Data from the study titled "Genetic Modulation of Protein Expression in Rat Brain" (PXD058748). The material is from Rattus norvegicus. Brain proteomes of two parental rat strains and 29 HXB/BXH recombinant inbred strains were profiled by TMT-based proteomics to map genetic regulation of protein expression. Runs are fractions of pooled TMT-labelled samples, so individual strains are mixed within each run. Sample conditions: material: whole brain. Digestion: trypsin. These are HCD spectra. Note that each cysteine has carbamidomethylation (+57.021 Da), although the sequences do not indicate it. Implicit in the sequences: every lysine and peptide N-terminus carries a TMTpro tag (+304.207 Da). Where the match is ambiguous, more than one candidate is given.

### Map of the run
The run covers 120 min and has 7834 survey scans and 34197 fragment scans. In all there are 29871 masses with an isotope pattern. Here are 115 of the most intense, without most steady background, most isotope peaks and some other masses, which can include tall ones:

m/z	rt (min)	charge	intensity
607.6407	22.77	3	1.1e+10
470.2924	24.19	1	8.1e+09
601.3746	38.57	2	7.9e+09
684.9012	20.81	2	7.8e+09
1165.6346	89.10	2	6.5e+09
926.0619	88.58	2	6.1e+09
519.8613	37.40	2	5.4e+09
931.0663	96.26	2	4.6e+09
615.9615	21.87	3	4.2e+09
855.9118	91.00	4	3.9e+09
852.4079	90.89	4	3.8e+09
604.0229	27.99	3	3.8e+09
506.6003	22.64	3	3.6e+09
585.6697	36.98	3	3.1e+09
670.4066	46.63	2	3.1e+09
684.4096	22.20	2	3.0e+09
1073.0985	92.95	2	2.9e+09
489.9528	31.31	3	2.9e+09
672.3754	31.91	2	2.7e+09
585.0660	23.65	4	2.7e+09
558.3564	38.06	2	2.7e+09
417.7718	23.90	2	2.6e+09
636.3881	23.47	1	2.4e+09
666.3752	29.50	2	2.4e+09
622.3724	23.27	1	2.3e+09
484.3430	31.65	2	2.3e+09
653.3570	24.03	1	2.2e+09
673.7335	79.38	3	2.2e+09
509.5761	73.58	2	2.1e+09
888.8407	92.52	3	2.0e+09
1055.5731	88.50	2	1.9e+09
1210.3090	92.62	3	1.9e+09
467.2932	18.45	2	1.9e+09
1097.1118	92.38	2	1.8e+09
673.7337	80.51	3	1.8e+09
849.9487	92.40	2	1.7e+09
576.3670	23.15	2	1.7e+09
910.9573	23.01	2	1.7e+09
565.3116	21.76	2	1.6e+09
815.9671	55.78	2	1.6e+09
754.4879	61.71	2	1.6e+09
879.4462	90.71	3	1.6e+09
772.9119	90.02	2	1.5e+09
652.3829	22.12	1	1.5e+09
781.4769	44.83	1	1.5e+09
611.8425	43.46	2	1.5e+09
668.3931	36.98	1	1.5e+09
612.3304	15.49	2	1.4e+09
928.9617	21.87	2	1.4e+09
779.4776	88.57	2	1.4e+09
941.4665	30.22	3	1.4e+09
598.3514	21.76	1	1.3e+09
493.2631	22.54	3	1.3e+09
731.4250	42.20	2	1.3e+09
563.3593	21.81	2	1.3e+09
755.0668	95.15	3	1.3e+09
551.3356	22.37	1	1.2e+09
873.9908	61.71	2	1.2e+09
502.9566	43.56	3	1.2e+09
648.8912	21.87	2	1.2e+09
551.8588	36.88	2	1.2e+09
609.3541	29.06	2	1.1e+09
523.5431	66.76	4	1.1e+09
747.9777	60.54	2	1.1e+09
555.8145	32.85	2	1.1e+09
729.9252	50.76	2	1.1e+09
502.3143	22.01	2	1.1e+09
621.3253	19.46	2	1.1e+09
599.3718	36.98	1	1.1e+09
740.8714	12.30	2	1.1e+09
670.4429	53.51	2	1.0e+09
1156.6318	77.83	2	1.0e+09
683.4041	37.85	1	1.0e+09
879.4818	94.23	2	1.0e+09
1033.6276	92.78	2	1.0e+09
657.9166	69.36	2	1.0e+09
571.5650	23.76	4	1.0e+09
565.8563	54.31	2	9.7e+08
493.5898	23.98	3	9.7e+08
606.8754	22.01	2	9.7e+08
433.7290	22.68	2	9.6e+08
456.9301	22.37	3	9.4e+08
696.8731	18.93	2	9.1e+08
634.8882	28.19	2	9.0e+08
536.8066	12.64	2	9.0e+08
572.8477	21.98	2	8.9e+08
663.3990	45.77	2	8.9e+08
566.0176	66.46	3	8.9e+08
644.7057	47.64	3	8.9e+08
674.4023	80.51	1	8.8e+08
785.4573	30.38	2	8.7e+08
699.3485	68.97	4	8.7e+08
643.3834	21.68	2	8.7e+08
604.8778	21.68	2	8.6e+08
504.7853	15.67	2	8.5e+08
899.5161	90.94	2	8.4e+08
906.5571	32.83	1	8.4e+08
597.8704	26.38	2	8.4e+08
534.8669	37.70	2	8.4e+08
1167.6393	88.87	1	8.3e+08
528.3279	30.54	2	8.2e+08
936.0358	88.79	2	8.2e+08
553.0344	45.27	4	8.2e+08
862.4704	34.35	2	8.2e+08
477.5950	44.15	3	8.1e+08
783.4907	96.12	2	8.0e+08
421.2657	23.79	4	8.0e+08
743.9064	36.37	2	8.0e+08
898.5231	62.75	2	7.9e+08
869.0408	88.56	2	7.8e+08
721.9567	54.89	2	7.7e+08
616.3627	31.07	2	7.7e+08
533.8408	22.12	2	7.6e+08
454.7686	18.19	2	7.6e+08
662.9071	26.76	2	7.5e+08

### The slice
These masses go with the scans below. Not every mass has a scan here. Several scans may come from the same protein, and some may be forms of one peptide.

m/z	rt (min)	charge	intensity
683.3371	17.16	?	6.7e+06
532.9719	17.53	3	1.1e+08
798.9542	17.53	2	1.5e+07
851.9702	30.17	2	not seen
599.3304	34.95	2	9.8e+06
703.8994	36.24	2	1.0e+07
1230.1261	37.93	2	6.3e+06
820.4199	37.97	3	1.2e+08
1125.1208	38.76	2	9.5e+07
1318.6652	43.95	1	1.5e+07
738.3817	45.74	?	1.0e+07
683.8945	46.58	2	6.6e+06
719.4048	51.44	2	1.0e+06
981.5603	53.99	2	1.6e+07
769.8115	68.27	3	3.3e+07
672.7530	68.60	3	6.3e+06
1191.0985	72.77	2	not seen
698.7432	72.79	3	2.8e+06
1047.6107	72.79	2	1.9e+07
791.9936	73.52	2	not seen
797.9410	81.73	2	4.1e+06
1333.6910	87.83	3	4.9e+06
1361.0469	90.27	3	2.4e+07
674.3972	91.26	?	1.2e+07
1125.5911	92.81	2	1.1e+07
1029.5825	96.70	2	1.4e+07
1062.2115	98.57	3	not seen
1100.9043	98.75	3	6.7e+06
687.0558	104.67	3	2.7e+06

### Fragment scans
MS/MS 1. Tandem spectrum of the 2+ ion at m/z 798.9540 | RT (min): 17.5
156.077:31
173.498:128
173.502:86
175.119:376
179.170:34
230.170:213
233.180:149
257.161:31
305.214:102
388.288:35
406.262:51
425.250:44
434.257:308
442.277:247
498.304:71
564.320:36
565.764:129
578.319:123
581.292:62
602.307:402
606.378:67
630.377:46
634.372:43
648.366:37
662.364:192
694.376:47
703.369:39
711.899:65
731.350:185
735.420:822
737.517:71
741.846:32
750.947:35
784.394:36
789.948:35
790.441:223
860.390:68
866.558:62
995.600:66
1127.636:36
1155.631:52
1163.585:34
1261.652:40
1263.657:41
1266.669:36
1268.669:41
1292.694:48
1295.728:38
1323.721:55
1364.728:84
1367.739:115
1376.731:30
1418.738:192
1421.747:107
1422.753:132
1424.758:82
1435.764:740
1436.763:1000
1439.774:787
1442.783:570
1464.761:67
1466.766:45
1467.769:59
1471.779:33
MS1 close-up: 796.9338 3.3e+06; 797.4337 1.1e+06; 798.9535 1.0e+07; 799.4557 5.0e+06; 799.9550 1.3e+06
Labelled peaks: [(175.119, "y1"), (442.277, "y4"), (602.307, "y5"), (731.350, "y6"), (860.390, "y7"), (737.517, "b1"), (866.558, "b2"), (995.600, "b3"), (1155.631, "b4"), (578.319, "b4^2+"), (1323.721, "b6"), (662.364, "b6^2+"), (711.899, "b7^2+"), (257.161, "y2-NH3"), (425.250, "y4-NH3"), (1127.636, "a4"), (1295.728, "a6"), (789.948, "precursor-H2O^2+"), (790.441, "precursor-NH3^2+"), (305.214, "intact tag")]
Candidate sequences:
- KEECPAVR (prob. 0.99)

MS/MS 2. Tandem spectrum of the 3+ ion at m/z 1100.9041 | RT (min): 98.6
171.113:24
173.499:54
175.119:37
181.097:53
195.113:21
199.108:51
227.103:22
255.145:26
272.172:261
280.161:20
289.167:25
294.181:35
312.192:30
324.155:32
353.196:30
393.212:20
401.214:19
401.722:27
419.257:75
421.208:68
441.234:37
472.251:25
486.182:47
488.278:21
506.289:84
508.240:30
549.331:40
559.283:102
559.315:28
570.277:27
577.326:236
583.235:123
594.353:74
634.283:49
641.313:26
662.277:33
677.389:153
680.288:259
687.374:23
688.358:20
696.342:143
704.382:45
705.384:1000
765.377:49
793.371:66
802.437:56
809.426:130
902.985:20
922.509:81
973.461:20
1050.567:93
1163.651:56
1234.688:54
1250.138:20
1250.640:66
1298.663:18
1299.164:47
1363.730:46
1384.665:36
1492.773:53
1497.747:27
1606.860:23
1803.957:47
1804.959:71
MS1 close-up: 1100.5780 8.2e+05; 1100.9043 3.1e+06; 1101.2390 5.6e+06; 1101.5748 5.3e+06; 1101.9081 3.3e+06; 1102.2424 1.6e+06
Labelled peaks: [(175.119, "y1"), (272.172, "y2"), (401.214, "y3"), (472.251, "y4"), (559.283, "y5"), (696.342, "y6"), (809.426, "y7"), (922.509, "y8"), (1050.567, "y9"), (1163.651, "y10"), (1234.688, "y11"), (1363.730, "y12"), (1492.773, "y13"), (1803.957, "y16"), (1250.138, "y23^2+"), (1298.663, "y24^2+"), (419.257, "b1"), (506.289, "b2"), (577.326, "b3"), (705.384, "b4"), (802.437, "b5"), (1384.665, "b11"), (1497.747, "b12"), (255.145, "y2-NH3"), (488.278, "b2-H2O"), (559.315, "b3-H2O"), (687.374, "b4-H2O"), (688.358, "b4-NH3"), (549.331, "a3"), (677.389, "a4"), (171.113, "internal PT-CO"), (181.097, "internal PT-H2O"), (195.113, "internal PP"), (199.108, "internal PT"), (227.103, "internal PE"), (294.181, "internal LPT-H2O"), (312.192, "internal LPT"), (324.155, "internal PPE"), (421.208, "internal PPPE"), (441.234, "internal PTIE"), (486.182, "internal PESGD"), (508.240, "internal PPPES"), (570.277, "internal PTIEE"), (583.235, "internal PPESGD"), (641.313, "internal PTIEEA"), (1299.164, "y24^2+ iso1"), (1804.959, "y16 iso1")]
Candidate sequences:
- NSAQPPPESGDLPTIEEALQIIHSAEPR (prob. 0.99)

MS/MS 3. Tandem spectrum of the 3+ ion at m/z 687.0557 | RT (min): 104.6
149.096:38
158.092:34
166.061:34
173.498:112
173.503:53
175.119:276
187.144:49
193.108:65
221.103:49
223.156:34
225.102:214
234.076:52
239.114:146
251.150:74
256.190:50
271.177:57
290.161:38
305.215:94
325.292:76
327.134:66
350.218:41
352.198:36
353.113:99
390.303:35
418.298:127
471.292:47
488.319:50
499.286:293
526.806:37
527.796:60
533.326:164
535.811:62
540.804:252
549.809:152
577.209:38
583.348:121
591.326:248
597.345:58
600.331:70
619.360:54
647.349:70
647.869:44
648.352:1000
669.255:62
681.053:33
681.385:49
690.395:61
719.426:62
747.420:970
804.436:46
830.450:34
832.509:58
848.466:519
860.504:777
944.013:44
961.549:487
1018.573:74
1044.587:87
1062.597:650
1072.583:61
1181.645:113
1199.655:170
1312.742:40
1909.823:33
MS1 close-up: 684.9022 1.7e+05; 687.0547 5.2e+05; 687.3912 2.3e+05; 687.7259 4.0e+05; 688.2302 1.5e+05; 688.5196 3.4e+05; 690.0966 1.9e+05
Labelled peaks: [(175.119, "y1"), (488.319, "y4"), (619.360, "y5"), (690.395, "y6"), (848.466, "y8"), (961.549, "y9"), (1062.597, "y10"), (1199.655, "y11"), (600.331, "y11^2+"), (418.298, "b1"), (533.326, "b2"), (648.352, "b3"), (747.420, "b4"), (860.504, "b5"), (499.286, "b6^2+"), (549.809, "b7^2+"), (1312.742, "b9"), (158.092, "y1-NH3"), (271.177, "y2-NH3"), (471.292, "y4-NH3"), (830.450, "y8-H2O"), (1044.587, "y10-H2O"), (1181.645, "y11-H2O"), (591.326, "y11-H2O^2+"), (540.804, "b7-H2O^2+"), (597.345, "b8-H2O^2+"), (647.869, "b9-H2O^2+"), (390.303, "a1"), (719.426, "a4"), (832.509, "a5"), (681.053, "precursor-H2O^3+"), (681.385, "precursor-NH3^3+"), (221.103, "internal HT-H2O"), (223.156, "internal LH-CO"), (239.114, "internal HT"), (251.150, "internal LH"), (350.218, "internal VLH"), (352.198, "internal LHT"), (305.215, "intact tag")]
Candidate sequences:
- IDDVLHTLTGAMSLLR (prob. 0.99)

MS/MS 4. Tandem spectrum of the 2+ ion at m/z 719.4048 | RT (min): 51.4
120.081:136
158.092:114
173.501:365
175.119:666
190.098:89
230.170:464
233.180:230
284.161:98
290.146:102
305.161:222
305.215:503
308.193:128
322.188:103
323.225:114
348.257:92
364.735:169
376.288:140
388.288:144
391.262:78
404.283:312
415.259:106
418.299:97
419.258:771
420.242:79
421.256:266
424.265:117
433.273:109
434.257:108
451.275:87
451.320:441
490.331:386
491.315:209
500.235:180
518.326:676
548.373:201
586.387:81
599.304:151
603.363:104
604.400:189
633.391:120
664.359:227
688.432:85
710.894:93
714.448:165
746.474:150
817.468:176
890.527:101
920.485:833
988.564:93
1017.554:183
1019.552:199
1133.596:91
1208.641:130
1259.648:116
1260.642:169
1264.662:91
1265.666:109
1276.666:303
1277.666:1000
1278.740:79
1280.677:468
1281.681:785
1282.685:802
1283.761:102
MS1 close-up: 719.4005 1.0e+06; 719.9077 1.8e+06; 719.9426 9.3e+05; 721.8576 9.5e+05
Labelled peaks: [(175.119, "y1"), (322.188, "y2"), (421.256, "y3"), (920.485, "y8"), (1019.552, "y9"), (419.258, "b1"), (518.326, "b2"), (714.448, "b4"), (1017.554, "b7"), (158.092, "y1-NH3"), (305.161, "y2-NH3"), (391.262, "a1"), (490.331, "a2"), (710.894, "precursor-NH3^2+"), (284.161, "internal PVS"), (500.235, "internal PVSSE"), (599.304, "internal PVSSEV"), (120.081, "imm(F)"), (305.215, "intact tag")]
Candidate sequences:
- NVPVSSEVFR (prob. 0.99)

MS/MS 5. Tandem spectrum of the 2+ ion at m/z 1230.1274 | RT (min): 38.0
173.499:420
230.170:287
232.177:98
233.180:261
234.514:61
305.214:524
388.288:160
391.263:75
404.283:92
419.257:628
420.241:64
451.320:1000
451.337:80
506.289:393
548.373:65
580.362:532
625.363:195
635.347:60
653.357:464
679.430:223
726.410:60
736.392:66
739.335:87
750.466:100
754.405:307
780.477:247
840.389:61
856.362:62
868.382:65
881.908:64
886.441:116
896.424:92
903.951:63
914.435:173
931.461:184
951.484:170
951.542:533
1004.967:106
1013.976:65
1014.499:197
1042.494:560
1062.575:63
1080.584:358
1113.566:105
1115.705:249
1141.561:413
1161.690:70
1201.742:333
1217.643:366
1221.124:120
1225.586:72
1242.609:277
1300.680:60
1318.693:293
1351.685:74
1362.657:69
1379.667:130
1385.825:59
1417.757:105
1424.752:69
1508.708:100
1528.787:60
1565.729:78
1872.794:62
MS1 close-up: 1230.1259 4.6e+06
Labelled peaks: [(451.320, "y1"), (580.362, "y2"), (679.430, "y3"), (780.477, "y4"), (951.542, "y6"), (1080.584, "y7"), (1217.643, "y8"), (1318.693, "y9"), (1417.757, "y10"), (903.951, "y13^2+"), (419.257, "b1"), (506.289, "b2"), (653.357, "b3"), (754.405, "b4"), (914.435, "b5"), (1042.494, "b6"), (1141.561, "b7"), (1242.609, "b8"), (1379.667, "b9"), (1508.708, "b10"), (1565.729, "b11"), (840.389, "b12^2+"), (1004.967, "b15^2+"), (1062.575, "y7-H2O"), (1300.680, "y9-H2O"), (1528.787, "y11-NH3"), (635.347, "b3-H2O"), (736.392, "b4-H2O"), (896.424, "b5-H2O"), (1225.586, "b8-NH3"), (881.908, "b13-H2O^2+"), (391.263, "a1"), (625.363, "a3"), (726.410, "a4"), (886.441, "a5"), (1014.499, "a6"), (1113.566, "a7"), (1221.124, "precursor-H2O^2+"), (305.214, "intact tag")]
Candidate sequences:
- NSFTCQVTHEGNTVEK (prob. 0.99)

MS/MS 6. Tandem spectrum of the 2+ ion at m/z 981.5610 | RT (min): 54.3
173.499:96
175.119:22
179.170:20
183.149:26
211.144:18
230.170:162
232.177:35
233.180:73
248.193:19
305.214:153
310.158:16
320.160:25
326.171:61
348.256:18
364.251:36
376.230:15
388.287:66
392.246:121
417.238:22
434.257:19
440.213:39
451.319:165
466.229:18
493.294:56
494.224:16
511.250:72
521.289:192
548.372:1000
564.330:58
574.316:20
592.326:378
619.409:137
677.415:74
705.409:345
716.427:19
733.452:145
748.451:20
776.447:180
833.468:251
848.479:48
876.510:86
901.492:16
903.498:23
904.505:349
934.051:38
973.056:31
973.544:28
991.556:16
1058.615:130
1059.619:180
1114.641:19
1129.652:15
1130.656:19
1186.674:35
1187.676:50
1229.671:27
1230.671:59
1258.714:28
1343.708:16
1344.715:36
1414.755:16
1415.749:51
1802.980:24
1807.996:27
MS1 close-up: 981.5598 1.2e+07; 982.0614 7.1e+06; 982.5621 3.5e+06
Labelled peaks: [(451.319, "y1"), (548.372, "y2"), (619.409, "y3"), (733.452, "y4"), (848.479, "y5"), (1058.615, "y7"), (1129.652, "y8"), (1186.674, "y9"), (392.246, "b1"), (521.289, "b2"), (592.326, "b3"), (705.409, "b4"), (776.447, "b5"), (833.468, "b6"), (904.505, "b7"), (1114.641, "b9"), (1229.671, "b10"), (1343.708, "b11"), (1414.755, "b12"), (716.427, "y4-NH3"), (574.316, "b3-H2O"), (364.251, "a1"), (493.294, "a2"), (564.330, "a3"), (677.415, "a4"), (748.451, "a5"), (876.510, "a7"), (973.056, "precursor-NH3^2+"), (183.149, "internal PL-CO"), (211.144, "internal PL"), (326.171, "internal PLD"), (440.213, "internal PLDN"), (511.250, "internal PLDNA"), (305.214, "intact tag"), (1130.656, "y8 iso1"), (1187.676, "y9 iso1")]
Candidate sequences:
- SEALAGAPLDNAPK (prob. 0.99)

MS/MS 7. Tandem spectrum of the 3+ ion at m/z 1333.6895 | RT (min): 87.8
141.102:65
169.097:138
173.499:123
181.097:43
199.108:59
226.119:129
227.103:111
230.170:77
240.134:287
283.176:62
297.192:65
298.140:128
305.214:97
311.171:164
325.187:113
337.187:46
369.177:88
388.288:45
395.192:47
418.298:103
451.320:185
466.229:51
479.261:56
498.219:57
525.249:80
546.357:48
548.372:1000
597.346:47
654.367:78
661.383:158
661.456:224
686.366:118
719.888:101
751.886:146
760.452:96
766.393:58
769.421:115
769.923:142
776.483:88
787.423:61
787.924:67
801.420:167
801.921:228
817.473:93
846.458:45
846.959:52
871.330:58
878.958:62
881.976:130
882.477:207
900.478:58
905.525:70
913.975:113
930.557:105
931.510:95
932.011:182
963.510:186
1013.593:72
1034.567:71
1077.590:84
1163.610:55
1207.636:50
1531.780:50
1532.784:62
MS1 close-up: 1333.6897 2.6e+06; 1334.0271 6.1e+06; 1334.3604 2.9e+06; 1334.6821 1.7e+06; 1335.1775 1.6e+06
Labelled peaks: [(451.320, "y1"), (548.372, "y2"), (661.456, "y3"), (776.483, "y4"), (905.525, "y5"), (1034.567, "y6"), (1163.610, "y7"), (1531.780, "y11"), (766.393, "y11^2+"), (418.298, "b1"), (546.357, "b2"), (661.383, "b3"), (760.452, "b4"), (817.473, "b5"), (930.557, "b6"), (1077.590, "b7"), (1013.593, "b7-CH4SO"), (226.119, "internal PGA"), (240.134, "internal PAA"), (298.140, "internal APE"), (311.171, "internal PAAA"), (325.187, "internal VPGA"), (337.187, "internal APAP"), (369.177, "internal APEA"), (395.192, "internal PAPE"), (466.229, "internal PAPEA"), (479.261, "internal PAAAPA"), (498.219, "internal PEAAE"), (305.214, "intact tag"), (1532.784, "y11 iso1")]
Candidate sequences:
- IQDVGLM[+15.9949]PM[+15.9949]GGMVPGAVPAAAPAPEAAEEEDLPK (prob. 0.45)
- IQDVGLM[+15.9949]PMGGM[+15.9949]VPGAVPAAAPAPEAAEEEDLPK (prob. 0.40)

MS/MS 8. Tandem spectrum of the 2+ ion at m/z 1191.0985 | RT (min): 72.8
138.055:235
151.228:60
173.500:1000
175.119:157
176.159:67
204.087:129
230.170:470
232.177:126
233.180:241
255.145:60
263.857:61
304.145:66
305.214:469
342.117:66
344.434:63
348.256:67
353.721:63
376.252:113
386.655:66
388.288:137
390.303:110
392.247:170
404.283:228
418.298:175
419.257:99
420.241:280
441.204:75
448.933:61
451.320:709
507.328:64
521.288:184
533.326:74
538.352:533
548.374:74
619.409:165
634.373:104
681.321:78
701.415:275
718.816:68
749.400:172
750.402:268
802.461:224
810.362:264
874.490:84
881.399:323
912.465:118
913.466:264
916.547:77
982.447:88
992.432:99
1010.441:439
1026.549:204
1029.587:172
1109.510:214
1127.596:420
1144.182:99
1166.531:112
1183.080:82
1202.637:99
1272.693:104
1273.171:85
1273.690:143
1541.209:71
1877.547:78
Labelled peaks: [(451.320, "y1"), (538.352, "y2"), (701.415, "y3"), (802.461, "y4"), (1029.587, "y6"), (1272.693, "y8"), (392.247, "b1"), (521.288, "b2"), (681.321, "b3"), (810.362, "b4"), (881.399, "b5"), (1010.441, "b6"), (1109.510, "b7"), (1166.531, "b8"), (992.432, "b6-H2O"), (982.447, "a6"), (305.214, "intact tag"), (1273.690, "y8 iso1")]
Candidate sequences:
- SECEAEVGWNLTYSK (prob. 0.99)

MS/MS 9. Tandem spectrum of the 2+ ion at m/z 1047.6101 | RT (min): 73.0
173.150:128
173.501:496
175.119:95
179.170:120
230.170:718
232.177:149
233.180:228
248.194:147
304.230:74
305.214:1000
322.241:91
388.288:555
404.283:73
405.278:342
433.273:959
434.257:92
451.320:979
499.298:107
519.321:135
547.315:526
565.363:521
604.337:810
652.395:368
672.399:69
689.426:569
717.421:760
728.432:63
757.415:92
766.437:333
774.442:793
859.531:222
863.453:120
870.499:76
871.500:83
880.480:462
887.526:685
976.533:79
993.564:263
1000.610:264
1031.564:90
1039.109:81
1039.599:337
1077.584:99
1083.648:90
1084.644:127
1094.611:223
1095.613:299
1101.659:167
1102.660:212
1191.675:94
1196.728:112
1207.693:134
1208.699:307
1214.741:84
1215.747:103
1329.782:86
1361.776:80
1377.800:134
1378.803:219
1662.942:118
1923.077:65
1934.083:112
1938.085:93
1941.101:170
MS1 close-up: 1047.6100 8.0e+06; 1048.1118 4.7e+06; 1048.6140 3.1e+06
Labelled peaks: [(451.320, "y1"), (565.363, "y2"), (652.395, "y3"), (766.437, "y4"), (880.480, "y5"), (993.564, "y6"), (1094.611, "y7"), (1207.693, "y8"), (1377.800, "y10"), (433.273, "b1"), (547.315, "b2"), (604.337, "b3"), (717.421, "b4"), (774.442, "b5"), (887.526, "b6"), (1000.610, "b7"), (1101.659, "b8"), (1214.741, "b9"), (863.453, "y5-NH3"), (976.533, "y6-NH3"), (1077.584, "y7-NH3"), (757.415, "b5-NH3"), (870.499, "b6-NH3"), (1083.648, "b8-H2O"), (1196.728, "b9-H2O"), (405.278, "a1"), (519.321, "a2"), (689.426, "a4"), (859.531, "a6"), (305.214, "intact tag"), (871.500, "b6-NH3 iso1"), (1095.613, "y7 iso1"), (1102.660, "b8 iso1"), (1215.747, "b9 iso1"), (1378.803, "y10 iso1")]
Candidate sequences:
- QNGIGILTLNNSNK (prob. 0.99)

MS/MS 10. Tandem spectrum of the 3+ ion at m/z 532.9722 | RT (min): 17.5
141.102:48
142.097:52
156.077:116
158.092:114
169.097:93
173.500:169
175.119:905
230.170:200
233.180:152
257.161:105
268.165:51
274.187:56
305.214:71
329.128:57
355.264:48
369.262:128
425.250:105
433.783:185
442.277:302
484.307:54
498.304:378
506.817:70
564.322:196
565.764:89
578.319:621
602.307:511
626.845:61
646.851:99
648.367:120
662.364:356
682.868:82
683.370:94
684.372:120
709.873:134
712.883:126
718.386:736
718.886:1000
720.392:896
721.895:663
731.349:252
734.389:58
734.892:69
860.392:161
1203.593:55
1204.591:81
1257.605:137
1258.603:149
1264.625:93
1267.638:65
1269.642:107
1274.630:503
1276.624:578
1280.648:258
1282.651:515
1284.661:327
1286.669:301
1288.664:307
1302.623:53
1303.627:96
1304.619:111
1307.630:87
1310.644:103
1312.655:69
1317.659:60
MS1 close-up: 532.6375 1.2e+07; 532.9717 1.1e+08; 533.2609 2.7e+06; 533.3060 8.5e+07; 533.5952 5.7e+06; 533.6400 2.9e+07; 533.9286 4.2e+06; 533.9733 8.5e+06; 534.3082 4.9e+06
The same neutral mass as scan 1, at another charge and at about the same time. The peaks in common include that scan's b4^2+, b6^2+, y1, y4, y5, y6 and y7.
Labelled peaks: [(175.119, "y1"), (274.187, "y2"), (442.277, "y4"), (602.307, "y5"), (731.349, "y6"), (860.392, "y7"), (369.262, "b1^2+"), (433.783, "b2^2+"), (498.304, "b3^2+"), (578.319, "b4^2+"), (626.845, "b5^2+"), (662.364, "b6^2+"), (158.092, "y1-NH3"), (257.161, "y2-NH3"), (425.250, "y4-NH3"), (268.165, "internal PAV"), (329.128, "internal CPA"), (305.214, "intact tag")]
Candidate sequences:
- KEECPAVR (prob. 0.99)

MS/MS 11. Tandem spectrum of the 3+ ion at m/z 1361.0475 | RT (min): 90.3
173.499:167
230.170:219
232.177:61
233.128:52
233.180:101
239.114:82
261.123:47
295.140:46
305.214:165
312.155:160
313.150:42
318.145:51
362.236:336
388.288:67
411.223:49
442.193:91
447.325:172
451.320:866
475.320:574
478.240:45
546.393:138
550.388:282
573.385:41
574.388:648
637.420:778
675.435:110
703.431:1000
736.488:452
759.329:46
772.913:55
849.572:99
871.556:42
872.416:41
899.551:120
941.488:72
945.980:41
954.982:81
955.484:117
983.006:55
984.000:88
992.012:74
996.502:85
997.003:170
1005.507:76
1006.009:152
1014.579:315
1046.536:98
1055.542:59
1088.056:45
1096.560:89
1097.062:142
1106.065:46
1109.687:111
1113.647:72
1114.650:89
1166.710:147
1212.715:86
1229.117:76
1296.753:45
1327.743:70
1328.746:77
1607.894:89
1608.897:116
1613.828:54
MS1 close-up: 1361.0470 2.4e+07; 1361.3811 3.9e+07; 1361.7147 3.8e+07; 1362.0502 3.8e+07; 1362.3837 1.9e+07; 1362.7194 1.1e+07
Labelled peaks: [(451.320, "y1"), (550.388, "y2"), (637.420, "y3"), (736.488, "y4"), (849.572, "y5"), (1109.687, "y7"), (1166.710, "y8"), (1607.894, "y12"), (362.236, "b1"), (475.320, "b2"), (574.388, "b3"), (703.431, "b4"), (899.551, "b6"), (1014.579, "b7"), (1113.647, "b8"), (1212.715, "b9"), (1327.743, "b10"), (1613.828, "b13"), (954.982, "b16^2+"), (1005.507, "b17^2+"), (945.980, "b16-H2O^2+"), (996.502, "b17-H2O^2+"), (997.003, "b17-NH3^2+"), (1046.536, "b18-NH3^2+"), (1096.560, "b19-H2O^2+"), (1097.062, "b19-NH3^2+"), (1229.117, "b21-NH3^2+"), (447.325, "a2"), (546.393, "a3"), (675.435, "a4"), (871.556, "a6"), (233.128, "internal PY-CO"), (239.114, "internal TH"), (261.123, "internal PY"), (295.140, "internal PSQ-H2O"), (312.155, "internal PVD"), (313.150, "internal PSQ"), (318.145, "internal GPY"), (411.223, "internal PVDV"), (442.193, "internal PSQE"), (305.214, "intact tag"), (955.484, "b16^2+ iso1"), (1006.009, "b17^2+ iso1"), (1114.650, "b8 iso1"), (1328.746, "b10 iso1"), (1608.897, "y12 iso1")]
Candidate sequences:
- GLVEPVDVVDNGDGTHTVTYTPSQEGPYIVSVK (prob. 0.99)

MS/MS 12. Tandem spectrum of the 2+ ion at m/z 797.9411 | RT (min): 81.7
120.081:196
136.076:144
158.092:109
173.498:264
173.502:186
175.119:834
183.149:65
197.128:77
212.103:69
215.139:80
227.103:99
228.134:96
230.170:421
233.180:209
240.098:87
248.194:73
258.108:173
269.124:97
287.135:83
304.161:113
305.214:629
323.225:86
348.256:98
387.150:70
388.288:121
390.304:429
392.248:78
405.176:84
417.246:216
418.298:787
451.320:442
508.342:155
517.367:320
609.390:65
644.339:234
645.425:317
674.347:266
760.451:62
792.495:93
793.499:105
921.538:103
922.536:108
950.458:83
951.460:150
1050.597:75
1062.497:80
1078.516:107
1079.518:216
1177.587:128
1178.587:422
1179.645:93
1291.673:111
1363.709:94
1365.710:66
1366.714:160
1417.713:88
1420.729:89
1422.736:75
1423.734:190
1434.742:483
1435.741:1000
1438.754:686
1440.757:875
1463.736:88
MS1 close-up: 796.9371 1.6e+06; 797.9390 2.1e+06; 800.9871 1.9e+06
Labelled peaks: [(175.119, "y1"), (304.161, "y2"), (417.246, "y3"), (674.347, "y5"), (950.458, "y7"), (1078.516, "y8"), (1177.587, "y9"), (418.298, "b1"), (517.367, "b2"), (645.425, "b3"), (792.495, "b4"), (921.538, "b5"), (158.092, "y1-NH3"), (287.135, "y2-NH3"), (390.304, "a1"), (387.150, "internal EQE"), (405.176, "internal QFE"), (120.081, "imm(F)"), (305.214, "intact tag"), (922.536, "b5 iso1")]
Candidate sequences:
- LVQFEQEIER (prob. 0.99)

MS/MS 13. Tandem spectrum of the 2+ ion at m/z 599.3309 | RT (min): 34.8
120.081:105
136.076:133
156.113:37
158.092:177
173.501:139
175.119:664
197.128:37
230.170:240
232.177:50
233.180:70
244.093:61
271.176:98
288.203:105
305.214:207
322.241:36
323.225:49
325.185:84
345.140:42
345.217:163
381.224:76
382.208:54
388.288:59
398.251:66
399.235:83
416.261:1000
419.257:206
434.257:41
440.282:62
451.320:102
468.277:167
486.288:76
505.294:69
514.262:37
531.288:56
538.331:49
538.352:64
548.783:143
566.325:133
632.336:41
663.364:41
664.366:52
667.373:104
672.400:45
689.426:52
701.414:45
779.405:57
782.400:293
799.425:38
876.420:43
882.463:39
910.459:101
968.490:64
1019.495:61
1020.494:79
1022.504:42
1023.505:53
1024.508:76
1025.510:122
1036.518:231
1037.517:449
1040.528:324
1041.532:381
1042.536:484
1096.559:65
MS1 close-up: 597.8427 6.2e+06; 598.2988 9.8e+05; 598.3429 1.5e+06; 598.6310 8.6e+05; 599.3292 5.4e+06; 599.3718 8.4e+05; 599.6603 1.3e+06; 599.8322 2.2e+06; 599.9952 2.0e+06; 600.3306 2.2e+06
Labelled peaks: [(175.119, "y1"), (288.203, "y2"), (416.261, "y3"), (531.288, "y4"), (632.336, "y5"), (779.405, "y6"), (419.257, "b1"), (566.325, "b2"), (667.373, "b3"), (782.400, "b4"), (910.459, "b5"), (158.092, "y1-NH3"), (271.176, "y2-NH3"), (398.251, "y3-H2O"), (399.235, "y3-NH3"), (514.262, "y4-NH3"), (538.331, "a2"), (882.463, "a5"), (345.140, "internal TDQ"), (120.081, "imm(F)"), (305.214, "intact tag")]
Candidate sequences:
- NFTDQLR (prob. 0.99)

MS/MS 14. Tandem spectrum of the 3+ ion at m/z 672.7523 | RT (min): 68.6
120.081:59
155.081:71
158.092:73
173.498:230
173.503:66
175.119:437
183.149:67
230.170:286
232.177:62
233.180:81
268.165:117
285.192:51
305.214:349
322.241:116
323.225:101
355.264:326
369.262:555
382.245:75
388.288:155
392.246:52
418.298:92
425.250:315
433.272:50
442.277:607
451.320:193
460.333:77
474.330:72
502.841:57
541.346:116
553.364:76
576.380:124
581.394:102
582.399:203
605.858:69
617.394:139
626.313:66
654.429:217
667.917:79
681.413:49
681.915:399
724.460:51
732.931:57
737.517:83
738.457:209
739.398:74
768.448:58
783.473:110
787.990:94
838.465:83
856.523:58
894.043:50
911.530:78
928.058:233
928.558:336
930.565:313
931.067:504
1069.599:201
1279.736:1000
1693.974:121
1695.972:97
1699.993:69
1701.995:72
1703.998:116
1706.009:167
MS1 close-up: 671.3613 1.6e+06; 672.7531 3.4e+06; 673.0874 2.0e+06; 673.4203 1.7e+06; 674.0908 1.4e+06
Labelled peaks: [(175.119, "y1"), (442.277, "y4"), (541.346, "y5"), (654.429, "y6"), (783.473, "y7"), (911.530, "y8"), (1069.599, "y10"), (1279.736, "y12"), (737.517, "b1"), (369.262, "b1^2+"), (474.330, "b3^2+"), (502.841, "b4^2+"), (553.364, "b5^2+"), (617.394, "b6^2+"), (681.915, "b7^2+"), (738.457, "b8^2+"), (787.990, "b9^2+"), (158.092, "y1-NH3"), (425.250, "y4-NH3"), (856.523, "b11-NH3^2+"), (155.081, "internal PG"), (268.165, "internal PLG"), (626.313, "internal PLGTQE"), (305.214, "intact tag")]
Candidate sequences:
- KPLGTQELVPGLR (prob. 0.99)

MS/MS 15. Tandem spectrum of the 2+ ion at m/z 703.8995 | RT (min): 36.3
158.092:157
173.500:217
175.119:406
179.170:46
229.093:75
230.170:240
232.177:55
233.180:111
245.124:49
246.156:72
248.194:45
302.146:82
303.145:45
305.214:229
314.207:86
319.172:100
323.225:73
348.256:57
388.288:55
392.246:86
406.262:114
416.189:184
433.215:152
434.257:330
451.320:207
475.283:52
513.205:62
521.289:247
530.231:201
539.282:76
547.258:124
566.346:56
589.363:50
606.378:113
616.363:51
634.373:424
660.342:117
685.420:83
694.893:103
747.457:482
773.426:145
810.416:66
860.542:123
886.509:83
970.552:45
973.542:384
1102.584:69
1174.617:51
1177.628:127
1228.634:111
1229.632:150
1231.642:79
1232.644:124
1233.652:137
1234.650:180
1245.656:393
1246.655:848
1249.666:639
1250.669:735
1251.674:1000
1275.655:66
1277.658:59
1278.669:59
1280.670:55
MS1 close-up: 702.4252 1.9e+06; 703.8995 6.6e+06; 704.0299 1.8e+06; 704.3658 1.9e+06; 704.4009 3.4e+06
Labelled peaks: [(175.119, "y1"), (319.172, "y3"), (433.215, "y4"), (547.258, "y5"), (660.342, "y6"), (773.426, "y7"), (886.509, "y8"), (973.542, "y9"), (434.257, "b1"), (521.289, "b2"), (634.373, "b3"), (747.457, "b4"), (860.542, "b5"), (158.092, "y1-NH3"), (245.124, "y2-NH3"), (302.146, "y3-NH3"), (416.189, "y4-NH3"), (530.231, "y5-NH3"), (616.363, "b3-H2O"), (406.262, "a1"), (606.378, "a3"), (694.893, "precursor-H2O^2+"), (314.207, "internal SIL"), (305.214, "intact tag")]
Candidate sequences:
- ESILINNGSR (prob. 0.99)

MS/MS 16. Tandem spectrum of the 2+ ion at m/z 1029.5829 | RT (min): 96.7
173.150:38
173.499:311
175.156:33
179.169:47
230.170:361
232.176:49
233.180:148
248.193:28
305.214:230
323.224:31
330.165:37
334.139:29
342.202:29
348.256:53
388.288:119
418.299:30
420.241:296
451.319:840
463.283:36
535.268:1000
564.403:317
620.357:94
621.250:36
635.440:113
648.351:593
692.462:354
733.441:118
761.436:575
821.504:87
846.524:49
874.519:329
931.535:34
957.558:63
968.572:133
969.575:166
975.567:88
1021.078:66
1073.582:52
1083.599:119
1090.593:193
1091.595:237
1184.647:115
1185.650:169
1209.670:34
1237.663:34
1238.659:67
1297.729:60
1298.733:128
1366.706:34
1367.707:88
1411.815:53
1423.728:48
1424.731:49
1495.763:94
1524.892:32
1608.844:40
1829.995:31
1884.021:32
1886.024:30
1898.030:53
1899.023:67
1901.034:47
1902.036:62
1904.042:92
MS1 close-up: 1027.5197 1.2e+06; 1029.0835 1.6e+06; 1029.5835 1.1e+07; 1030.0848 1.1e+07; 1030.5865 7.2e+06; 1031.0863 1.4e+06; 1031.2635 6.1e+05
Labelled peaks: [(451.319, "y1"), (564.403, "y2"), (635.440, "y3"), (692.462, "y4"), (821.504, "y5"), (968.572, "y6"), (1083.599, "y7"), (1184.647, "y8"), (1297.729, "y9"), (420.241, "b1"), (535.268, "b2"), (648.351, "b3"), (761.436, "b4"), (874.519, "b5"), (975.567, "b6"), (1090.593, "b7"), (1237.663, "b8"), (1366.706, "b9"), (1423.728, "b10"), (957.558, "b6-H2O"), (620.357, "a3"), (733.441, "a4"), (846.524, "a5"), (1209.670, "a8"), (1021.078, "precursor-NH3^2+"), (330.165, "internal LTD"), (334.139, "internal FEG"), (342.202, "internal DLL"), (305.214, "intact tag"), (1091.595, "b7 iso1"), (1424.731, "b10 iso1")]
Candidate sequences:
- DDLLLTDFEGALK (prob. 0.99)

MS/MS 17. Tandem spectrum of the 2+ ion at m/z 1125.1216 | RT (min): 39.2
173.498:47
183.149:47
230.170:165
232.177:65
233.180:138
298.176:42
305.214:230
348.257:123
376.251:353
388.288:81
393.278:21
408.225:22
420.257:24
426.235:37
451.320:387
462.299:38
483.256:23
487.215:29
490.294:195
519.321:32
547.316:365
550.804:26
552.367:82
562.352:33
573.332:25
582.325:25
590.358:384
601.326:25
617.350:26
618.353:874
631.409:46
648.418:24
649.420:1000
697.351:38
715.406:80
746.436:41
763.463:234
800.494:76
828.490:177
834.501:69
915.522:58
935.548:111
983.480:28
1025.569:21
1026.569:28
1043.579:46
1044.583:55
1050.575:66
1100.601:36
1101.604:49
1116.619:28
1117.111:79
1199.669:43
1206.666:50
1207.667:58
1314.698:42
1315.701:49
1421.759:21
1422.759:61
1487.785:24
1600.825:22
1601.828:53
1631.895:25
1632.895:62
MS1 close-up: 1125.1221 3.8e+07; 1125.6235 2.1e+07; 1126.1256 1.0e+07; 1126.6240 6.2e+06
Labelled peaks: [(451.320, "y1"), (552.367, "y2"), (649.420, "y3"), (763.463, "y4"), (834.501, "y5"), (935.548, "y6"), (1050.575, "y7"), (1206.666, "y9"), (1421.759, "y11"), (1631.895, "y13"), (376.251, "b1"), (490.294, "b2"), (547.316, "b3"), (618.353, "b4"), (715.406, "b5"), (828.490, "b6"), (915.522, "b7"), (1043.579, "b8"), (1100.601, "b9"), (1199.669, "b10"), (1314.698, "b11"), (1600.825, "b14"), (631.409, "y3-H2O"), (746.436, "y4-NH3"), (601.326, "b4-NH3"), (1025.569, "b8-H2O"), (348.257, "a1"), (462.299, "a2"), (519.321, "a3"), (590.358, "a4"), (800.494, "a6"), (1116.619, "precursor-NH3^2+"), (298.176, "internal PIS"), (426.235, "internal PISQ"), (483.256, "internal PISQG"), (582.325, "internal PISQGV"), (305.214, "intact tag"), (1044.583, "b8 iso1"), (1101.604, "b9 iso1"), (1207.667, "y9 iso1"), (1315.701, "b11 iso1")]
Candidate sequences:
- ANGAPISQGVDTANPTK (prob. 0.99)

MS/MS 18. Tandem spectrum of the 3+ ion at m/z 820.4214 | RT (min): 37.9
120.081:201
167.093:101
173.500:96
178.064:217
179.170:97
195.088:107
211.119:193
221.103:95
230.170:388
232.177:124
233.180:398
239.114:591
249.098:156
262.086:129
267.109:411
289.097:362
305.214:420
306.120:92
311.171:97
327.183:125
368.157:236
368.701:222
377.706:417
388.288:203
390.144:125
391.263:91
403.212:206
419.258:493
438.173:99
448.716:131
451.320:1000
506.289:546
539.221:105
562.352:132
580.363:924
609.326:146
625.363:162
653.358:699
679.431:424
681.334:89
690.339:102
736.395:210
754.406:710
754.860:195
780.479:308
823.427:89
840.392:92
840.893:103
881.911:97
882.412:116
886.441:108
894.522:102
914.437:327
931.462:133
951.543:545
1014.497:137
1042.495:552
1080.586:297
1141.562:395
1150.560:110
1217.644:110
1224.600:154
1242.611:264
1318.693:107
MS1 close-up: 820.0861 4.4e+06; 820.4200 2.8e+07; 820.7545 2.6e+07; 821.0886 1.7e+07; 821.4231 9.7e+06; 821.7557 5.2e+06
Same neutral mass as scan 5, at another charge and at about the same time. The peaks in common include scan 5's y1, y2, y3, y4, y6, y7, y8 and y9.
Labelled peaks: [(451.320, "y1"), (580.363, "y2"), (679.431, "y3"), (780.479, "y4"), (894.522, "y5"), (951.543, "y6"), (1080.586, "y7"), (1217.644, "y8"), (609.326, "y8^2+"), (1318.693, "y9"), (419.258, "b1"), (506.289, "b2"), (653.358, "b3"), (754.406, "b4"), (914.437, "b5"), (1042.495, "b6"), (1141.562, "b7"), (1242.611, "b8"), (690.339, "b9^2+"), (754.860, "b10^2+"), (840.392, "b12^2+"), (562.352, "y2-H2O"), (736.395, "b4-H2O"), (1224.600, "b8-H2O"), (681.334, "b9-H2O^2+"), (881.911, "b13-H2O^2+"), (391.263, "a1"), (625.363, "a3"), (886.441, "a5"), (1014.497, "a6"), (211.119, "internal TH-CO"), (221.103, "internal TH-H2O"), (239.114, "internal TH"), (249.098, "internal HE-H2O"), (262.086, "internal TC"), (267.109, "internal HE"), (289.097, "internal CQ"), (368.157, "internal THE"), (390.144, "internal TCQ"), (438.173, "internal HEGN"), (120.081, "imm(F)"), (305.214, "intact tag"), (840.893, "b12^2+ iso1"), (882.412, "b13-H2O^2+ iso1")]
Candidate sequences:
- NSFTCQVTHEGNTVEK (prob. 0.99)

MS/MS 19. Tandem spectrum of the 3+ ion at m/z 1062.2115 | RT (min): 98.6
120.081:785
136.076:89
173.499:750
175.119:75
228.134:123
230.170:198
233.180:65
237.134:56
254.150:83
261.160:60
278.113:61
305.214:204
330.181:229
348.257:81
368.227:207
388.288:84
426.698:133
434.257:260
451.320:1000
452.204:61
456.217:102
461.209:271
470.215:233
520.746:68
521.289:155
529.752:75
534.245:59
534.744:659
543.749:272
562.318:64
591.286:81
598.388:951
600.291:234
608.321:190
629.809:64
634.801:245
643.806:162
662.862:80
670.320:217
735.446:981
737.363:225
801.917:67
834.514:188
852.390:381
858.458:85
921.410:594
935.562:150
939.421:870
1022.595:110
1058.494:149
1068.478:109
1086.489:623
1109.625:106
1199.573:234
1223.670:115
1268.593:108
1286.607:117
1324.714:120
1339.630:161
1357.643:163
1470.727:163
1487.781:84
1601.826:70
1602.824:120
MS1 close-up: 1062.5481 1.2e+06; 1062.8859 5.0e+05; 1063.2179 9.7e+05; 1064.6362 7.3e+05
Labelled peaks: [(451.320, "y1"), (598.388, "y2"), (735.446, "y3"), (368.227, "y3^2+"), (834.514, "y4"), (935.562, "y5"), (1022.595, "y6"), (1109.625, "y7"), (1223.670, "y8"), (1324.714, "y9"), (662.862, "y9^2+"), (1487.781, "y10"), (1601.826, "y11"), (434.257, "b1"), (521.289, "b2"), (608.321, "b3"), (737.363, "b4"), (852.390, "b5"), (939.421, "b6"), (1086.489, "b7"), (1199.573, "b8"), (1286.607, "b9"), (1357.643, "b10"), (1470.727, "b11"), (921.410, "b6-H2O"), (1068.478, "b7-H2O"), (1268.593, "b9-H2O"), (1339.630, "b10-H2O"), (1058.494, "a7"), (228.134, "internal IN"), (237.134, "internal VH"), (261.160, "internal FL"), (278.113, "internal NY"), (120.081, "imm(F)"), (136.076, "imm(Y)"), (305.214, "intact tag"), (1602.824, "y11 iso1")]
Candidate sequences:
- ESSEDSFLSAIINYTNSSTVHFK (prob. 0.99)

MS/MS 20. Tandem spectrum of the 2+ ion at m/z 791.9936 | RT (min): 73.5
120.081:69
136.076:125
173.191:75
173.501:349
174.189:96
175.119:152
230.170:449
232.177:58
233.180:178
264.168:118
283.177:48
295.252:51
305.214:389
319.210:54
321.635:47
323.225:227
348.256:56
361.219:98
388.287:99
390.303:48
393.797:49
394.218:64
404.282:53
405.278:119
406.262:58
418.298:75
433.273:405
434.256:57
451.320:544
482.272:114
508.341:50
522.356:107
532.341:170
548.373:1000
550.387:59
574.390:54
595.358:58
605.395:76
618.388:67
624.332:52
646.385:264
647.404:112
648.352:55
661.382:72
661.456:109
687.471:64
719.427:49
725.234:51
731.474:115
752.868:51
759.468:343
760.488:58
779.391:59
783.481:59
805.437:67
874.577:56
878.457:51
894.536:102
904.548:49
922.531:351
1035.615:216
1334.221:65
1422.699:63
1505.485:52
Labelled peaks: [(451.320, "y1"), (548.373, "y2"), (661.456, "y3"), (433.273, "b1"), (532.341, "b2"), (646.385, "b3"), (759.468, "b4"), (922.531, "b5"), (1035.615, "b6"), (405.278, "a1"), (618.388, "a3"), (731.474, "a4"), (894.536, "a5"), (783.481, "precursor-NH3^2+"), (136.076, "imm(Y)"), (305.214, "intact tag")]
Candidate sequences:
- QVNLYIPK (prob. 0.99)

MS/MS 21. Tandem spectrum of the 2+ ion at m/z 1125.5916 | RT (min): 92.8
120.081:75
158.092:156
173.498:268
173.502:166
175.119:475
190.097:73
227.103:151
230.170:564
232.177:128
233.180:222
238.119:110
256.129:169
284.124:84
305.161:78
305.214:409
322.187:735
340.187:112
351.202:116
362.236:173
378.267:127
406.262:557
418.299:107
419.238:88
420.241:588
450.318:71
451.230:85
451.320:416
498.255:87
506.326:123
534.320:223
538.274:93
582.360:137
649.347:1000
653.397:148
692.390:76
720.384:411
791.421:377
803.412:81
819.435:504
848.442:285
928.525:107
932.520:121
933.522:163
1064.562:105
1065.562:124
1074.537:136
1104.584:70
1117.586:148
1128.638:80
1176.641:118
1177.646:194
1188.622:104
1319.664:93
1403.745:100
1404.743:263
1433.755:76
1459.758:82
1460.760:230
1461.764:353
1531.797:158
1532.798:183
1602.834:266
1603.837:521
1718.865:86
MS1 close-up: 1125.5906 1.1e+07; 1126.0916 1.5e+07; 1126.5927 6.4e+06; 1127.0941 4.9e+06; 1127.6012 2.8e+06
Labelled peaks: [(175.119, "y1"), (322.187, "y2"), (451.230, "y3"), (819.435, "y7"), (932.520, "y8"), (1176.641, "y10"), (1459.758, "y13"), (406.262, "b1"), (534.320, "b2"), (649.347, "b3"), (720.384, "b4"), (791.421, "b5"), (848.442, "b6"), (1074.537, "b8"), (158.092, "y1-NH3"), (305.161, "y2-NH3"), (378.267, "a1"), (506.326, "a2"), (692.390, "a4"), (227.103, "internal PE"), (238.119, "internal PAS-H2O"), (256.129, "internal PAS"), (284.124, "internal GPE"), (340.187, "internal PEL"), (498.255, "internal PASIE"), (120.081, "imm(F)"), (305.214, "intact tag")]
Candidate sequences:
- TQDAAGPELMLPASIEFR (prob. 0.99)

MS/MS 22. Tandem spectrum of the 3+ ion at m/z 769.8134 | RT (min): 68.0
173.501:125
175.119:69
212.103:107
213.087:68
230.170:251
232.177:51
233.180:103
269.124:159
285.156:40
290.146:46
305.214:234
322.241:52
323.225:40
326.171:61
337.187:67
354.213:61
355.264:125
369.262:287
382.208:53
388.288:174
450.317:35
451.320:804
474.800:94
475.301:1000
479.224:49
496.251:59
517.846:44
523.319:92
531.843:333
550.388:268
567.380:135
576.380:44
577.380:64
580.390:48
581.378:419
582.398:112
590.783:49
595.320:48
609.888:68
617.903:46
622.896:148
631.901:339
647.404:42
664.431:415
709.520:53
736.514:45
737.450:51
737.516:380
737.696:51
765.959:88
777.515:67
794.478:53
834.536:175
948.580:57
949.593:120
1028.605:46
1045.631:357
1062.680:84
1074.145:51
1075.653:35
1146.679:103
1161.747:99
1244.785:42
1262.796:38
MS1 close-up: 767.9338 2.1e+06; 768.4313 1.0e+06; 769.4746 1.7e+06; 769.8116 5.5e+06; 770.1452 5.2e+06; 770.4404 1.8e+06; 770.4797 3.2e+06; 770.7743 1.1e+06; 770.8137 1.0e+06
Labelled peaks: [(451.320, "y1"), (550.388, "y2"), (664.431, "y3"), (777.515, "y4"), (834.536, "y5"), (948.580, "y6"), (1045.631, "y7"), (523.319, "y7^2+"), (1146.679, "y8"), (737.516, "b1"), (369.262, "b1^2+"), (949.593, "b3"), (475.301, "b3^2+"), (1062.680, "b4"), (531.843, "b4^2+"), (1161.747, "b5"), (581.378, "b5^2+"), (1262.796, "b6"), (631.901, "b6^2+"), (737.450, "b8^2+"), (765.959, "b9^2+"), (647.404, "y3-NH3"), (1028.605, "y7-NH3"), (1244.785, "b6-H2O"), (622.896, "b6-H2O^2+"), (709.520, "a1"), (212.103, "internal PN"), (213.087, "internal PD"), (269.124, "internal PNG"), (285.156, "internal NGL"), (326.171, "internal PDI"), (382.208, "internal PNGL"), (496.251, "internal PNGLN"), (595.320, "internal PNGLNV"), (305.214, "intact tag")]
Candidate sequences:
- KPDIVTPNGLNVK (prob. 0.99)

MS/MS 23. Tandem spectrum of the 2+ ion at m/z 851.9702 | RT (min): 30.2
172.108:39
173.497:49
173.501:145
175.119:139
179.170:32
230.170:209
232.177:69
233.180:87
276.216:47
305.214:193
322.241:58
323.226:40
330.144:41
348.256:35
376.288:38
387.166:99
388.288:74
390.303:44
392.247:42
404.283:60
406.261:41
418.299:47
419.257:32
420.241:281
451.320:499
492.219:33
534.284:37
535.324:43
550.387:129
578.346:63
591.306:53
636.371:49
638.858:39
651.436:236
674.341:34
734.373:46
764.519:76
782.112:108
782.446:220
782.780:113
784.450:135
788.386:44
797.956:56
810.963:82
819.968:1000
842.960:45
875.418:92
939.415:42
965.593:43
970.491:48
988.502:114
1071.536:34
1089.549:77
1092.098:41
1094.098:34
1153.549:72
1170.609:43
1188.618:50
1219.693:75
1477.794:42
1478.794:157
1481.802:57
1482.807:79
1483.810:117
Labelled peaks: [(451.320, "y1"), (550.387, "y2"), (651.436, "y3"), (764.519, "y4"), (965.593, "y6"), (420.241, "b1"), (534.284, "b3"), (591.306, "b4"), (939.415, "b7"), (1153.549, "b9"), (1219.693, "y10-CH4SO"), (674.341, "b5-CH4SO"), (788.386, "b6-CH4SO"), (875.418, "b7-CH4SO"), (988.502, "b8-CH4SO"), (1089.549, "b9-CH4SO"), (1188.618, "b10-CH4SO"), (392.247, "a1"), (819.968, "precursor-CH4SO^2+"), (842.960, "precursor-H2O^2+"), (305.214, "intact tag")]
Candidate sequences:
- DGGGM[+15.9949]NSITVK (prob. 0.99)

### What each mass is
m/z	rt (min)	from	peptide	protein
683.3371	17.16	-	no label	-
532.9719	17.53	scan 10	KEECPAVR	P4hb
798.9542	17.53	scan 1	KEECPAVR	P4hb
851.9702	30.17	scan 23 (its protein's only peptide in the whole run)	DGGGM[+15.9949]NSITVK	Abcc1 (rests on one peptide)
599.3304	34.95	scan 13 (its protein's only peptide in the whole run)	NFTDQLR	Ago1 (rests on one peptide)
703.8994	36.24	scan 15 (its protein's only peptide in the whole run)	ESILINNGSR	Tmem120a (rests on one peptide)
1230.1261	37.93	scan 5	NSFTCQVTHEGNTVEK	Ig lambda-2 chain C region (P20767)
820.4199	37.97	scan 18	NSFTCQVTHEGNTVEK	Ig lambda-2 chain C region (P20767)
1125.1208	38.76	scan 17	ANGAPISQGVDTANPTK	Ig lambda-2 chain C region (P20767)
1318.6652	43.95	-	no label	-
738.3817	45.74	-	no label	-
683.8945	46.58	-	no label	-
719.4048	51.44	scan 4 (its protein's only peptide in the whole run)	NVPVSSEVFR	Parp14 (rests on one peptide)
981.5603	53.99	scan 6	SEALAGAPLDNAPK	Mrpl12
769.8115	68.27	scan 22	KPDIVTPNGLNVK	Gys1
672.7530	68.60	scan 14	KPLGTQELVPGLR	Usp19
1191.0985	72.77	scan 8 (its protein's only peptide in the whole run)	SECEAEVGWNLTYSK	Stard10 (rests on one peptide)
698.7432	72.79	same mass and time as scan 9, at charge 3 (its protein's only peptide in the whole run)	QNGIGILTLNNSNK	Echdc1 (rests on one peptide)
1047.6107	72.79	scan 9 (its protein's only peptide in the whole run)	QNGIGILTLNNSNK	Echdc1 (rests on one peptide)
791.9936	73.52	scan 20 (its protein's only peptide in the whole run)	QVNLYIPK	Serpina6 (rests on one peptide)
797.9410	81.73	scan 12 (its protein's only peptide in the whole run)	LVQFEQEIER	Gas2l1 (rests on one peptide)
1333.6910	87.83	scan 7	IQDVGLM[+15.9949]PM[+15.9949]GGMVPGAVPAAAPAPEAAEEEDLPK (site uncertain)	Mrpl12
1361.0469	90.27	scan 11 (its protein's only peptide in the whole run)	GLVEPVDVVDNGDGTHTVTYTPSQEGPYIVSVK	Flnb (rests on one peptide)
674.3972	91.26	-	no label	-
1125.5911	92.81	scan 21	TQDAAGPELMLPASIEFR	Afdn
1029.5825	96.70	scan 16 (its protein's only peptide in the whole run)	DDLLLTDFEGALK	Rabgap1 (rests on one peptide)
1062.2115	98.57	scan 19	ESSEDSFLSAIINYTNSSTVHFK	Afdn
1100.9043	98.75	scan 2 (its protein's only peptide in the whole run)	NSAQPPPESGDLPTIEEALQIIHSAEPR	Camsap3 (rests on one peptide)
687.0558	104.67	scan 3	IDDVLHTLTGAMSLLR	Afdn

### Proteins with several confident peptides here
- Scans 3, 19 and 21: 3 peptides of Afadin (Afdn, O35889). These scans cover residues 591-631 and 766-781 of its 1829 residues.
- Scans 5, 17 and 18: 2 peptides of Ig lambda-2 chain C region (P20767). These scans cover residues 43-59 and 81-96 of its 104 residues.
- Scans 6 and 7: 2 peptides of Large ribosomal subunit protein bL12m (Mrpl12, D3ZXF9). These scans cover residues 121-134 and 168-201 of its 276 residues.